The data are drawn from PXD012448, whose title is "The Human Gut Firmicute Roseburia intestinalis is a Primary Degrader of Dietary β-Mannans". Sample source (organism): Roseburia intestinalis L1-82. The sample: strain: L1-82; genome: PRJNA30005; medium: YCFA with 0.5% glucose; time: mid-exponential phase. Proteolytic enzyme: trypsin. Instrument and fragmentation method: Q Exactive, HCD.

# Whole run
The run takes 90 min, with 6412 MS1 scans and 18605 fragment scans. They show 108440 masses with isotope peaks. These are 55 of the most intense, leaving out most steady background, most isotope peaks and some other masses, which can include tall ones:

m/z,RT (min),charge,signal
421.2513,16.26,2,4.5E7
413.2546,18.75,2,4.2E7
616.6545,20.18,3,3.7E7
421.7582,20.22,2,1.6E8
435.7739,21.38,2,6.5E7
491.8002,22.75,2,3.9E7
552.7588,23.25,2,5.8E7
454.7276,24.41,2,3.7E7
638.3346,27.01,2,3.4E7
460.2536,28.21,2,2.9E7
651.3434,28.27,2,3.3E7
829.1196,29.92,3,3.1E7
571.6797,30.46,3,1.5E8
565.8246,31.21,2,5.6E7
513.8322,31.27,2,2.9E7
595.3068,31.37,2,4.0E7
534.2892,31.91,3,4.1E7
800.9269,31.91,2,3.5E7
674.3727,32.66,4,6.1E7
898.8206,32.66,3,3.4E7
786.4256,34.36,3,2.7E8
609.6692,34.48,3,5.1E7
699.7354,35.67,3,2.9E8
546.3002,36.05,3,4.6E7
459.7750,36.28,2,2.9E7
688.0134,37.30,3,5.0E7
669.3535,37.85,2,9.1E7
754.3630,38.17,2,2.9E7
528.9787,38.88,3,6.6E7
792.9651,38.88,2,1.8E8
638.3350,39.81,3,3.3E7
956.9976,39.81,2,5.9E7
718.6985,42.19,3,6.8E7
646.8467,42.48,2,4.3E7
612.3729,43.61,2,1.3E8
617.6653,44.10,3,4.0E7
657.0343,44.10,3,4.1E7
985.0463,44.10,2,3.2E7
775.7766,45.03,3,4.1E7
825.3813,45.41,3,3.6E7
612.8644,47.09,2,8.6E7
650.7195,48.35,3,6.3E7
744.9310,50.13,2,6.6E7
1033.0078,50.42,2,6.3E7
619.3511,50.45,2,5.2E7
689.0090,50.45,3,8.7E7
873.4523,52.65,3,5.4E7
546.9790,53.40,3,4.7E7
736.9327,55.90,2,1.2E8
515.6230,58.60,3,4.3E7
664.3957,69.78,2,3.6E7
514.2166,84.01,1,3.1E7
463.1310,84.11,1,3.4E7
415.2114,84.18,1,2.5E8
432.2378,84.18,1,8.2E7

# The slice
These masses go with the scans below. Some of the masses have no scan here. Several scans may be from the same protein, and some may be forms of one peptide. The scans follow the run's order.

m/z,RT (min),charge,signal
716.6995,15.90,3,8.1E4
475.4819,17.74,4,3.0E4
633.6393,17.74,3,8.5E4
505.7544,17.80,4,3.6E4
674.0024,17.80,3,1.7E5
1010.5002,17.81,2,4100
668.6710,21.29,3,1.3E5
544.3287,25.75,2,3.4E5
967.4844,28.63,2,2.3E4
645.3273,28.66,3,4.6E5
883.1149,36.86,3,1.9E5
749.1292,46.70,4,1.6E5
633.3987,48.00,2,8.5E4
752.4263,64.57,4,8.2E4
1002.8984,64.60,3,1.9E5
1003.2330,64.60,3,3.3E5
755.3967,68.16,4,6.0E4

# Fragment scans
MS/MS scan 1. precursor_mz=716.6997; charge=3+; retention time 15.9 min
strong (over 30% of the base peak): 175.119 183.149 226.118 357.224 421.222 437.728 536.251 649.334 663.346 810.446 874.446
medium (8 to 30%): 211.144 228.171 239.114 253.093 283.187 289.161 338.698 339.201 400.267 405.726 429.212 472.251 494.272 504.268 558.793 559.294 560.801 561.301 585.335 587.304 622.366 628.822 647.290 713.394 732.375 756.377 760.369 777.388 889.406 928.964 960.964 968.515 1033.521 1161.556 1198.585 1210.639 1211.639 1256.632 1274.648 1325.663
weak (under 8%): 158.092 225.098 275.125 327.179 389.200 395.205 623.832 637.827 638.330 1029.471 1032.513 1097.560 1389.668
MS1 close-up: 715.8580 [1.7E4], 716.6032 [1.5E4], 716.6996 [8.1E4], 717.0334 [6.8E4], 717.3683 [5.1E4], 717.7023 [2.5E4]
Peptide candidates:
* KVVASHHDLEGTPQIDVM[Oxidation]R, probability 99%
Peak annotations:
- 175.119: y1 +R
- 421.222: y3 +VM[Oxidation]
- 536.251: y4 +D
- 649.334: y5 +I
- 777.388: y6 +Q
- 389.200: y6(2+)
- 1032.513: y9 +GTP
- 1161.556: y10 +E
- 1389.668: y12 +DL
- 960.964: y17(2+)
- 228.171: b2 +KV
- 622.366: b6
- 874.446: b8 +HD
- 437.728: b8(2+)
- 494.272: b9(2+) +L
- 558.793: b10(2+) +E
- 587.304: b11(2+) +G
- 1274.648: b12 +T
- 637.827: b12(2+)
- 158.092: y1-NH3
- 357.224: y3-CH4SO
- 472.251: y4-CH4SO
- 585.335: y5-CH4SO
- 713.394: y6-CH4SO
- 760.369: y6-NH3
- 810.446: y7-CH4SO
- 968.515: y9-CH4SO
- 1097.560: y10-CH4SO
- 1210.639: y11-CH4SO
- 1325.663: y12-CH4SO
- 928.964: y17-CH4SO(2+)
- 211.144: b2-NH3
- 429.212: b8-NH3(2+)
- 1256.632: b12-H2O
- 628.822: b12-H2O(2+)
- 225.098: int(SH)
- 226.118: int(PQ)
- 253.093: int(HD)
- 275.125: int(HH)
- 339.201: int(PQI)
- 395.205: int(VASH)
- 559.294: b10(2+) isotope
- 638.330: b12(2+) isotope
- 1033.521: y9 isotope

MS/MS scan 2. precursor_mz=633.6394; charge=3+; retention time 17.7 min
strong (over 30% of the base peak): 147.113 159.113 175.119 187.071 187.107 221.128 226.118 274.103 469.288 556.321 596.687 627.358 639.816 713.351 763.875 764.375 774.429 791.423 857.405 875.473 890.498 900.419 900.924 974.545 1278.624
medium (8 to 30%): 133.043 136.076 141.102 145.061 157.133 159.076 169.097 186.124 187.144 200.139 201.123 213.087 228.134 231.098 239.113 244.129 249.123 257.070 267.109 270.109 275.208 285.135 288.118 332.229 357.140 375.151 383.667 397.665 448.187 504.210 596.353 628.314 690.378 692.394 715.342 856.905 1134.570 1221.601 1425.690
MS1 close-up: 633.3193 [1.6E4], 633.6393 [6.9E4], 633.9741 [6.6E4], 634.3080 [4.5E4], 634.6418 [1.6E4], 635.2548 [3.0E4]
Peptide candidates:
* VSGETFGSC[Carbamidomethyl]VTFASHGKK, probability 99%
Peak annotations:
- 147.113: y1 +K
- 275.208: y2 +K
- 332.229: y3 +G
- 469.288: y4 +H
- 556.321: y5 +S
- 627.358: y6 +A
- 774.429: y7 +F
- 875.473: y8 +T
- 974.545: y9 +V
- 1134.570: y10 +C[Carbamidomethyl]
- 1221.601: y11 +S
- 1278.624: y12 +G
- 639.816: y12(2+)
- 1425.690: y13 +F
- 713.351: y13(2+)
- 763.875: y14(2+) +T
- 856.905: y16(2+) +GE
- 900.419: y17(2+) +S
- 187.107: b2 +VS
- 244.129: b3 +G
- 169.097: b2-H2O
- 226.118: b3-H2O
- 159.113: a2
- 145.061: int(SG)
- 159.076: int(AS)
- 186.124: int(GK)
- 187.071: int(GE)
- 201.123: int(VT)
- 213.087: int(ET-H2O)
- 221.128: int(TF-CO)
- 231.098: int(ET)
- 249.123: int(TF)
- 270.109: int(GET-H2O)
- 274.103: int(SGE)
- 288.118: int(GET)
- 375.151: int(SGET)
- 448.187: int(SC[Carbamidomethyl]VT)
- 133.043: Imm-C(cam)
- 764.375: y14(2+) isotope
- 857.405: y16(2+) isotope
- 900.924: y17(2+) isotope

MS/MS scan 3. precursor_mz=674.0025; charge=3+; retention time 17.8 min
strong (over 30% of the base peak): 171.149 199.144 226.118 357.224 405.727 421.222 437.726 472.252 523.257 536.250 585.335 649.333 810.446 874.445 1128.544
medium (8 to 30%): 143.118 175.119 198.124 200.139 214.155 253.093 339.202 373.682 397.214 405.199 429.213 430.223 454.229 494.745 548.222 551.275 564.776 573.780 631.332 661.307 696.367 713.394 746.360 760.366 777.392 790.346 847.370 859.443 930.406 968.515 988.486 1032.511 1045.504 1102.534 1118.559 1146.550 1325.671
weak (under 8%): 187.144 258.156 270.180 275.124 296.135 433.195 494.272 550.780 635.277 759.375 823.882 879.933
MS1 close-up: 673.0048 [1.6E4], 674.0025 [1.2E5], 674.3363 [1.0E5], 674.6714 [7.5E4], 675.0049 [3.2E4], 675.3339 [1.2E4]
Against scan 1, the neutral mass is about 128.09 Da lighter. Shared peaks include scan 1's y1, y3, y4, y5, y6 and y9. Moved by the same mass, divided by the ion's charge: that scan's b6 to 494.272 (b5 here), b8 to 746.360 (b7 here), b8(2+) to 373.682 (b7(2+) here), b9(2+) to 430.223 (b8(2+) here), b10(2+) to 494.745 (b9(2+) here).
Peptide candidates:
* VVASHHDLEGTPQIDVM[Oxidation]R, probability 99%
Peak annotations:
- 175.119: y1 +R
- 421.222: y3 +VM[Oxidation]
- 536.250: y4 +D
- 649.333: y5 +I
- 777.392: y6 +Q
- 874.445: y7 +P
- 437.726: y7(2+)
- 1032.511: y9 +GT
- 199.144: b2 +VV
- 270.180: b3 +A
- 494.272: b5 +SH
- 631.332: b6 +H
- 746.360: b7 +D
- 373.682: b7(2+)
- 859.443: b8 +L
- 430.223: b8(2+)
- 988.486: b9 +E
- 494.745: b9(2+)
- 1045.504: b10 +G
- 523.257: b10(2+)
- 1146.550: b11 +T
- 573.780: b11(2+)
- 258.156: y2-CH4SO
- 357.224: y3-CH4SO
- 472.252: y4-CH4SO
- 585.335: y5-CH4SO
- 713.394: y6-CH4SO
- 759.375: y6-H2O
- 760.366: y6-NH3
- 810.446: y7-CH4SO
- 405.727: y7-CH4SO(2+)
- 429.213: y7-NH3(2+)
- 968.515: y9-CH4SO
- 1325.671: y12-CH4SO
- 823.882: y14-NH3(2+)
- 339.202: b4-H2O
- 1128.544: b11-H2O
- 564.776: b11-H2O(2+)
- 171.149: a2
- 1118.559: a11
- 198.124: int(PQ-CO)
- 226.118: int(PQ)
- 253.093: int(HD)
- 275.124: int(HH)
- 296.135: int(ASH)
- 433.195: int(ASHH)
- 454.229: int(PQID)

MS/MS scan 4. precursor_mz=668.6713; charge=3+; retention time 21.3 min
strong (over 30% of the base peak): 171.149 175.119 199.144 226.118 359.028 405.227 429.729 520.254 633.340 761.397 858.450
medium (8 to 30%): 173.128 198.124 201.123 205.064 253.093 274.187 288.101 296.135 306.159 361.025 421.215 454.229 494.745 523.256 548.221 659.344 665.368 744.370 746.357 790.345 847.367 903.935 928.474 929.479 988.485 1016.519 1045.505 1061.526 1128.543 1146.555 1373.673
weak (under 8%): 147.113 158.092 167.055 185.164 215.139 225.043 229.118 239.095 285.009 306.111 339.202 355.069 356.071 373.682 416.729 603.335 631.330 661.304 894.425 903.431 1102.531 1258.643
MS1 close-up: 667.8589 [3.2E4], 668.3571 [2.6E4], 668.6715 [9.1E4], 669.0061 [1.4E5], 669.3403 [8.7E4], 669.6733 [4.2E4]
Against scan 3, this peptide measures about 15.99 Da lighter. The peaks in common include that scan's b7, b7(2+), b9, b9(2+), b10, b10(2+), b11 and y1. Moved by the same mass: scan 3's y3 to 405.227, y4 to 520.254, y5 to 633.340, y6 to 761.397, y7 to 858.450.
Peptide candidates:
* VVASHHDLEGTPQIDVMR, probability 99%
Peak annotations:
- 175.119: y1 +R
- 306.159: y2 +M
- 405.227: y3 +V
- 520.254: y4 +D
- 633.340: y5 +I
- 761.397: y6 +Q
- 858.450: y7 +P
- 429.729: y7(2+)
- 1016.519: y9 +GT
- 1258.643: y11 +LE
- 1373.673: y12 +D
- 903.431: y16(2+)
- 199.144: b2 +VV
- 631.330: b6
- 746.357: b7 +D
- 373.682: b7(2+)
- 988.485: b9 +LE
- 494.745: b9(2+)
- 1045.505: b10 +G
- 523.256: b10(2+)
- 1146.555: b11 +T
- 158.092: y1-NH3
- 744.370: y6-NH3
- 894.425: y16-H2O(2+)
- 339.202: b4-H2O
- 421.215: b8-H2O(2+)
- 1128.543: b11-H2O
- 171.149: a2
- 603.335: a6
- 198.124: int(PQ-CO)
- 201.123: int(DL-CO)
- 226.118: int(PQ)
- 229.118: int(DL)
- 253.093: int(HD)
- 296.135: int(ASH)
- 454.229: int(PQID)
- 903.935: y16(2+) isotope

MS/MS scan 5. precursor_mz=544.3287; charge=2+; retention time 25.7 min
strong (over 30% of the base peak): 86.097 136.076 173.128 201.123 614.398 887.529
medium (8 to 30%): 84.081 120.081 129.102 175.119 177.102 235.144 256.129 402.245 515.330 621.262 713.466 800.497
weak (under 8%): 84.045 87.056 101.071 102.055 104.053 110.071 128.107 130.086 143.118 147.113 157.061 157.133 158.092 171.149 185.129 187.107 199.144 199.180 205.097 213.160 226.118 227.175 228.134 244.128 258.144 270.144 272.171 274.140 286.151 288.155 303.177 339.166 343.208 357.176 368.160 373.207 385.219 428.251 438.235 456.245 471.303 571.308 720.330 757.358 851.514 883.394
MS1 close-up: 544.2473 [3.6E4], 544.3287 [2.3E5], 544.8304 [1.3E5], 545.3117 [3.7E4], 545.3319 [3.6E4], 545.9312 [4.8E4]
Peptide candidates:
* SLSSVVIVQR, probability 99%
Peak annotations:
- 175.119: y1 +R
- 303.177: y2 +Q
- 402.245: y3 +V
- 515.330: y4 +I
- 614.398: y5 +V
- 713.466: y6 +V
- 800.497: y7 +S
- 887.529: y8 +S
- 201.123: b2 +SL
- 288.155: b3 +S
- 158.092: y1-NH3
- 286.151: y2-NH3
- 385.219: y3-NH3
- 270.144: b3-H2O
- 357.176: b4-H2O
- 456.245: b5-H2O
- 173.128: a2
- 171.149: int(VV-CO)
- 187.107: int(SV)
- 199.144: int(VV)
- 213.160: int(VI)
- 228.134: int(VQ)
- 256.129: int(SSV-H2O)
- 274.140: int(SSV)
- 373.207: int(SSVV)
- 84.045: Imm-Q-NH3
- 86.097: Imm-L/I
- 101.071: Imm-Q

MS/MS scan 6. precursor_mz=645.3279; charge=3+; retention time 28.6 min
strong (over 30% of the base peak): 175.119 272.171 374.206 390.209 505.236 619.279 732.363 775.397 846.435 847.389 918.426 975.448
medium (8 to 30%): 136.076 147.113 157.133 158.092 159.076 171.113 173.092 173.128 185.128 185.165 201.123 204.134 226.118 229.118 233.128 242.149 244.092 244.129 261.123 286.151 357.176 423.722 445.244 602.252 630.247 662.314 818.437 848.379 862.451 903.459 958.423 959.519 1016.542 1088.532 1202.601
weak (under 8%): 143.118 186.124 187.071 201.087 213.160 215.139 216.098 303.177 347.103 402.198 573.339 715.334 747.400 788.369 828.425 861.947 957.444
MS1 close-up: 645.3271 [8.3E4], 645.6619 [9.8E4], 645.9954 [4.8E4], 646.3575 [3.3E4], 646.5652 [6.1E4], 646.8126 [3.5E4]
Peptide candidates:
* ASDKPYLALGADLNDSQR, probability 99%
Peak annotations:
- 175.119: y1 +R
- 303.177: y2 +Q
- 390.209: y3 +S
- 505.236: y4 +D
- 619.279: y5 +N
- 732.363: y6 +L
- 847.389: y7 +D
- 918.426: y8 +A
- 975.448: y9 +G
- 1088.532: y10 +L
- 159.076: b2 +AS
- 402.198: b4 +DK
- 662.314: b6 +PY
- 775.397: b7 +L
- 846.435: b8 +A
- 423.722: b8(2+)
- 959.519: b9 +L
- 1016.542: b10 +G
- 1202.601: b12 +AD
- 158.092: y1-NH3
- 286.151: y2-NH3
- 602.252: y5-NH3
- 715.334: y6-NH3
- 957.444: y9-H2O
- 958.423: y9-NH3
- 828.425: b8-H2O
- 374.206: a4
- 747.400: a7
- 818.437: a8
- 143.118: int(LG-CO)
- 157.133: int(LA-CO)
- 171.113: int(LG)
- 185.128: int(LA)
- 187.071: int(AD)
- 201.123: int(DL-CO)
- 216.098: int(SQ)
- 229.118: int(DL)
- 233.128: int(PY-CO)
- 242.149: int(ALG)
- 244.092: int(GAD)
- 244.129: int(DK)
- 261.123: int(PY)
- 357.176: int(LGAD)
- 445.244: int(PYLA)
- 136.076: Imm-Y

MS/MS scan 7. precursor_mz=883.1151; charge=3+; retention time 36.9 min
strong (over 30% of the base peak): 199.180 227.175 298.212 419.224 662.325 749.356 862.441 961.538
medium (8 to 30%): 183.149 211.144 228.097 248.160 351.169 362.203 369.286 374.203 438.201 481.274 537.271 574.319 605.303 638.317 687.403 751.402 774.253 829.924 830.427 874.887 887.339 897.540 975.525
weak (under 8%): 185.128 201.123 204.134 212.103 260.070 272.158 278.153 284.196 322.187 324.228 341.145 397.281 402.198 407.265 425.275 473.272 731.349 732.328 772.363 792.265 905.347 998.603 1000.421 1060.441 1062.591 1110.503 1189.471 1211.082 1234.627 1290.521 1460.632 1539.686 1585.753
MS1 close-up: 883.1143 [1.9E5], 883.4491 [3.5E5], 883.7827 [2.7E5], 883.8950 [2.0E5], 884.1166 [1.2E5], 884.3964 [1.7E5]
Peptide candidates:
* LLAVTSEFHSENQETPIITVSM[Oxidation]GK, probability 90%
Peak annotations:
- 204.134: y2 +GK
- 351.169: y3 +M[Oxidation]
- 438.201: y4 +S
- 537.271: y5 +V
- 638.317: y6 +T
- 751.402: y7 +I
- 961.538: y9 +PI
- 481.274: y9(2+)
- 1062.591: y10 +T
- 1211.082: y22(2+)
- 227.175: b2 +LL
- 298.212: b3 +A
- 397.281: b4 +V
- 1585.753: b14
- 374.203: y4-CH4SO
- 473.272: y5-CH4SO
- 574.319: y6-CH4SO
- 687.403: y7-CH4SO
- 897.540: y9-CH4SO
- 199.180: a2
- 369.286: a4
- 272.158: int(AVT)
- 284.196: int(LAV)
- 324.228: int(PII)
- 425.275: int(TPII)

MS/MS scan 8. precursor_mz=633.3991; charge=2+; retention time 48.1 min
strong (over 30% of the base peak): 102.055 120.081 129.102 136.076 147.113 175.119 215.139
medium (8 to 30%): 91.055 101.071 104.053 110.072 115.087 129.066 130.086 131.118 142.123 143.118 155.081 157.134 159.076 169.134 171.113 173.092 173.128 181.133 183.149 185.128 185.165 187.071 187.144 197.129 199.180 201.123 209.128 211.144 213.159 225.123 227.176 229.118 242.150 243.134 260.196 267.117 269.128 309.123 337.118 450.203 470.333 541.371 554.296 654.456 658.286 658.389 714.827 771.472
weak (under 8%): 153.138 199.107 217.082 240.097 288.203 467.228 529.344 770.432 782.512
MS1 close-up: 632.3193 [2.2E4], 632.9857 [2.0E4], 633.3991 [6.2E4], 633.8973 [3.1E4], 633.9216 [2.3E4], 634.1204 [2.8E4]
Peptide candidates:
* EILQQIAPLLK, probability 99%
Peak annotations:
- 147.113: y1 +K
- 260.196: y2 +L
- 470.333: y4 +PL
- 541.371: y5 +A
- 654.456: y6 +I
- 782.512: y7 +Q
- 243.134: b2 +EI
- 129.102: y1-H2O
- 130.086: y1-NH3
- 225.123: b2-H2O
- 102.055: a1
- 215.139: a2
- 101.071: Imm-Q

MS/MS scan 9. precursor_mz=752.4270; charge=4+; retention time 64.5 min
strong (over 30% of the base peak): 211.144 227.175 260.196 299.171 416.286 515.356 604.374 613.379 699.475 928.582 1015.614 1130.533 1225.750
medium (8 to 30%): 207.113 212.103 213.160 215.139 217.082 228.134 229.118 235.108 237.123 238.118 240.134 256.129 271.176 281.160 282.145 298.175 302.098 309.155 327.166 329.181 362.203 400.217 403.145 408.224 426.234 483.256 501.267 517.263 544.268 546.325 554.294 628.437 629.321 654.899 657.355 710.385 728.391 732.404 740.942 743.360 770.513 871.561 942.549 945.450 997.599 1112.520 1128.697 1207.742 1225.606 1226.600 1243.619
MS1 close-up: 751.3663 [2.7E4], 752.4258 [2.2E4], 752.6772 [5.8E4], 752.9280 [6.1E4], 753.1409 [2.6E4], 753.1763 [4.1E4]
Peptide candidates:
* NALTTAGVTDADIIVAGPTPISGTAALVGVLK, probability 99%
Peak annotations:
- 260.196: y2 +LK
- 416.286: y4 +GV
- 515.356: y5 +V
- 628.437: y6 +L
- 699.475: y7 +A
- 770.513: y8 +A
- 871.561: y9 +T
- 928.582: y10 +G
- 1015.614: y11 +S
- 1128.697: y12 +I
- 1225.750: y13 +P
- 613.379: y13(2+)
- 740.942: y16(2+) +GPT
- 299.171: b3 +NAL
- 400.217: b4 +T
- 501.267: b5 +T
- 629.321: b7 +AG
- 728.391: b8 +V
- 1130.533: b12
- 1243.619: b13 +I
- 997.599: y11-H2O
- 1207.742: y13-H2O
- 604.374: y13-H2O(2+)
- 654.899: y14-H2O(2+)
- 281.160: b3-H2O
- 282.145: b3-NH3
- 483.256: b5-H2O
- 554.294: b6-H2O
- 710.385: b8-H2O
- 1112.520: b12-H2O
- 1225.606: b13-H2O
- 1226.600: b13-NH3
- 271.176: a3
- 211.144: int(PI)
- 213.160: int(IV)
- 215.139: int(LT)
- 217.082: int(TD)
- 227.175: int(II)
- 228.134: int(AGV)
- 229.118: int(DI)
- 238.118: int(GPT-H2O)
- 256.129: int(GPT)
- 298.175: int(PIS)
- 302.098: int(DAD)
- 327.166: int(AGPT)
- 329.181: int(TAGV)
- 403.145: int(TDAD)

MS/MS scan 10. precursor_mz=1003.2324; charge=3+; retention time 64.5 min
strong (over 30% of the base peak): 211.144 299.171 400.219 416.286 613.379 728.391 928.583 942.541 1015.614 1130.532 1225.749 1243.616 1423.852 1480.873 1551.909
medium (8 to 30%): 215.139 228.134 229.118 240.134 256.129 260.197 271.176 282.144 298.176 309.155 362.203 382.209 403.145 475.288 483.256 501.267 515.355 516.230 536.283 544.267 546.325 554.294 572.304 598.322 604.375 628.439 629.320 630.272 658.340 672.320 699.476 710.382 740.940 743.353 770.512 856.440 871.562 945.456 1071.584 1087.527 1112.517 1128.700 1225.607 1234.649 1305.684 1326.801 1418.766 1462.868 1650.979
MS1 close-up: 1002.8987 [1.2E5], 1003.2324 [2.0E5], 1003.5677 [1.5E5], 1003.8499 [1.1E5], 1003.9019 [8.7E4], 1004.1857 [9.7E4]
Peptide candidates:
* NALTTAGVTDADIIVAGPTPISGTAALVGVLK at M+1, probability 99%
Peak annotations:
- 260.197: y2 +LK
- 416.286: y4 +GV
- 515.355: y5 +V
- 628.439: y6 +L
- 699.476: y7 +A
- 770.512: y8 +A
- 871.562: y9 +T
- 928.583: y10 +G
- 1015.614: y11 +S
- 1128.700: y12 +I
- 1225.749: y13 +P
- 613.379: y13(2+)
- 1326.801: y14 +T
- 1423.852: y15 +P
- 1480.873: y16 +G
- 740.940: y16(2+)
- 1551.909: y17 +A
- 1650.979: y18 +V
- 299.171: b3 +NAL
- 400.219: b4 +T
- 501.267: b5 +T
- 572.304: b6 +A
- 629.320: b7 +G
- 728.391: b8 +V
- 1130.532: b12
- 1243.616: b13 +I
- 604.375: y13-H2O(2+)
- 1462.868: y16-H2O
- 282.144: b3-NH3
- 382.209: b4-H2O
- 483.256: b5-H2O
- 554.294: b6-H2O
- 710.382: b8-H2O
- 1112.517: b12-H2O
- 1225.607: b13-H2O
- 271.176: a3
- 211.144: int(PI)
- 215.139: int(LT)
- 228.134: int(AGV)
- 229.118: int(DI)
- 256.129: int(GPT)
- 298.176: int(PIS)
- 403.145: int(TDAD)

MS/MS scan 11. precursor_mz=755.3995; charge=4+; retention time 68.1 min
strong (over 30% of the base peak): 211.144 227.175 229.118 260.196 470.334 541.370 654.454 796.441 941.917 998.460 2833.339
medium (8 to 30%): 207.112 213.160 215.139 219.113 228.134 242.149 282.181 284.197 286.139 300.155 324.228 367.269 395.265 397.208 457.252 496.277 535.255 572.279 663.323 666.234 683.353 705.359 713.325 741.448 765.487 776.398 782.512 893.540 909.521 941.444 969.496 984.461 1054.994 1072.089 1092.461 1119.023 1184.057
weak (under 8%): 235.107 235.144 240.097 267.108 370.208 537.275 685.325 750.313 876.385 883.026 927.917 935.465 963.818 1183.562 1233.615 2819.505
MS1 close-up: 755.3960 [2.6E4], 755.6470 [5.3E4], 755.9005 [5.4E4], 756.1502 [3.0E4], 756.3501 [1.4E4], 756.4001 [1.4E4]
Relative to scan 8, the neutral mass is about 1752.79 Da heavier. The peaks in common include that scan's y2, y4, y5, y6 and y7.
Peptide candidates:
* LDAFEHYTDYNEVREILQQIAPLLK, probability 99%
Peak annotations:
- 260.196: y2 +LK
- 470.334: y4 +PL
- 541.370: y5 +A
- 654.454: y6 +I
- 782.512: y7 +Q
- 1072.089: y18(2+)
- 229.118: b2 +LD
- 300.155: b3 +A
- 713.325: b6 +FEH
- 876.385: b7 +Y
- 1092.461: b9 +TD
- 941.917: b15(2+)
- 998.460: b16(2+) +I
- 1054.994: b17(2+) +L
- 1119.023: b18(2+) +Q
- 765.487: y7-NH3
- 893.540: y8-NH3
- 685.325: a6
- 211.144: int(PL)
- 219.113: int(AF)
- 227.175: int(IL)
- 242.149: int(LQ)
- 267.108: int(EH)
- 282.181: int(IAP)
- 324.228: int(PLL)
- 370.208: int(LQQ)
- 395.265: int(IAPL)

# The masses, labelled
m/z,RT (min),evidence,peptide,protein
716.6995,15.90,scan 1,KVVASHHDLEGTPQIDVM[Oxidation]R,3-dehydroquinate dehydratase (A0A173TZM0)
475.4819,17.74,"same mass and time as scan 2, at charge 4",VSGETFGSC[Carbamidomethyl]VTFASHGKK,3-dehydroquinate dehydratase (A0A173TZM0)
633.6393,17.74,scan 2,VSGETFGSC[Carbamidomethyl]VTFASHGKK,3-dehydroquinate dehydratase (A0A173TZM0)
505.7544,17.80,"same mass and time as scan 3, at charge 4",VVASHHDLEGTPQIDVM[Oxidation]R,3-dehydroquinate dehydratase (A0A173TZM0)
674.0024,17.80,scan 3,VVASHHDLEGTPQIDVM[Oxidation]R,3-dehydroquinate dehydratase (A0A173TZM0)
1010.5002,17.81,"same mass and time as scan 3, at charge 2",VVASHHDLEGTPQIDVM[Oxidation]R,3-dehydroquinate dehydratase (A0A173TZM0)
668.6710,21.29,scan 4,VVASHHDLEGTPQIDVMR,3-dehydroquinate dehydratase (A0A173TZM0)
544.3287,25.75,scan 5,SLSSVVIVQR,DUF1002 domain-containing protein (C7G6H8)
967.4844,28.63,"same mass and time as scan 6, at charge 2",ASDKPYLALGADLNDSQR,DUF1002 domain-containing protein (C7G6H8)
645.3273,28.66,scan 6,ASDKPYLALGADLNDSQR,DUF1002 domain-containing protein (C7G6H8)
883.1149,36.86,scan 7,LLAVTSEFHSENQETPIITVSM[Oxidation]GK,3-dehydroquinate dehydratase (A0A173TZM0)
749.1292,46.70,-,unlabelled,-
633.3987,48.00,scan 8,EILQQIAPLLK,3-dehydroquinate dehydratase (A0A173TZM0)
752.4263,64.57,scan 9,NALTTAGVTDADIIVAGPTPISGTAALVGVLK,DUF1002 domain-containing protein (C7G6H8)
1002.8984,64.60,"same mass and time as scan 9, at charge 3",NALTTAGVTDADIIVAGPTPISGTAALVGVLK,DUF1002 domain-containing protein (C7G6H8)
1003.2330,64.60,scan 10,NALTTAGVTDADIIVAGPTPISGTAALVGVLK at M+1,DUF1002 domain-containing protein (C7G6H8)
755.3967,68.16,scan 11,LDAFEHYTDYNEVREILQQIAPLLK,3-dehydroquinate dehydratase (A0A173TZM0)

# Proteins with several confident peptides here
- Scans 1, 2, 3, 4, 7, 8 and 11: 6 peptides of 3-dehydroquinate dehydratase (aroD_1, A0A173TZM0). These scans cover residues 46-70, 133-151, 180-203 and 210-227 of its 250 residues.
- Scans 5, 6, 9 and 10: 3 peptides of DUF1002 domain-containing protein (RIL182_01082, C7G6H8). These scans cover residues 126-143, 187-196 and 219-250 of its 398 residues.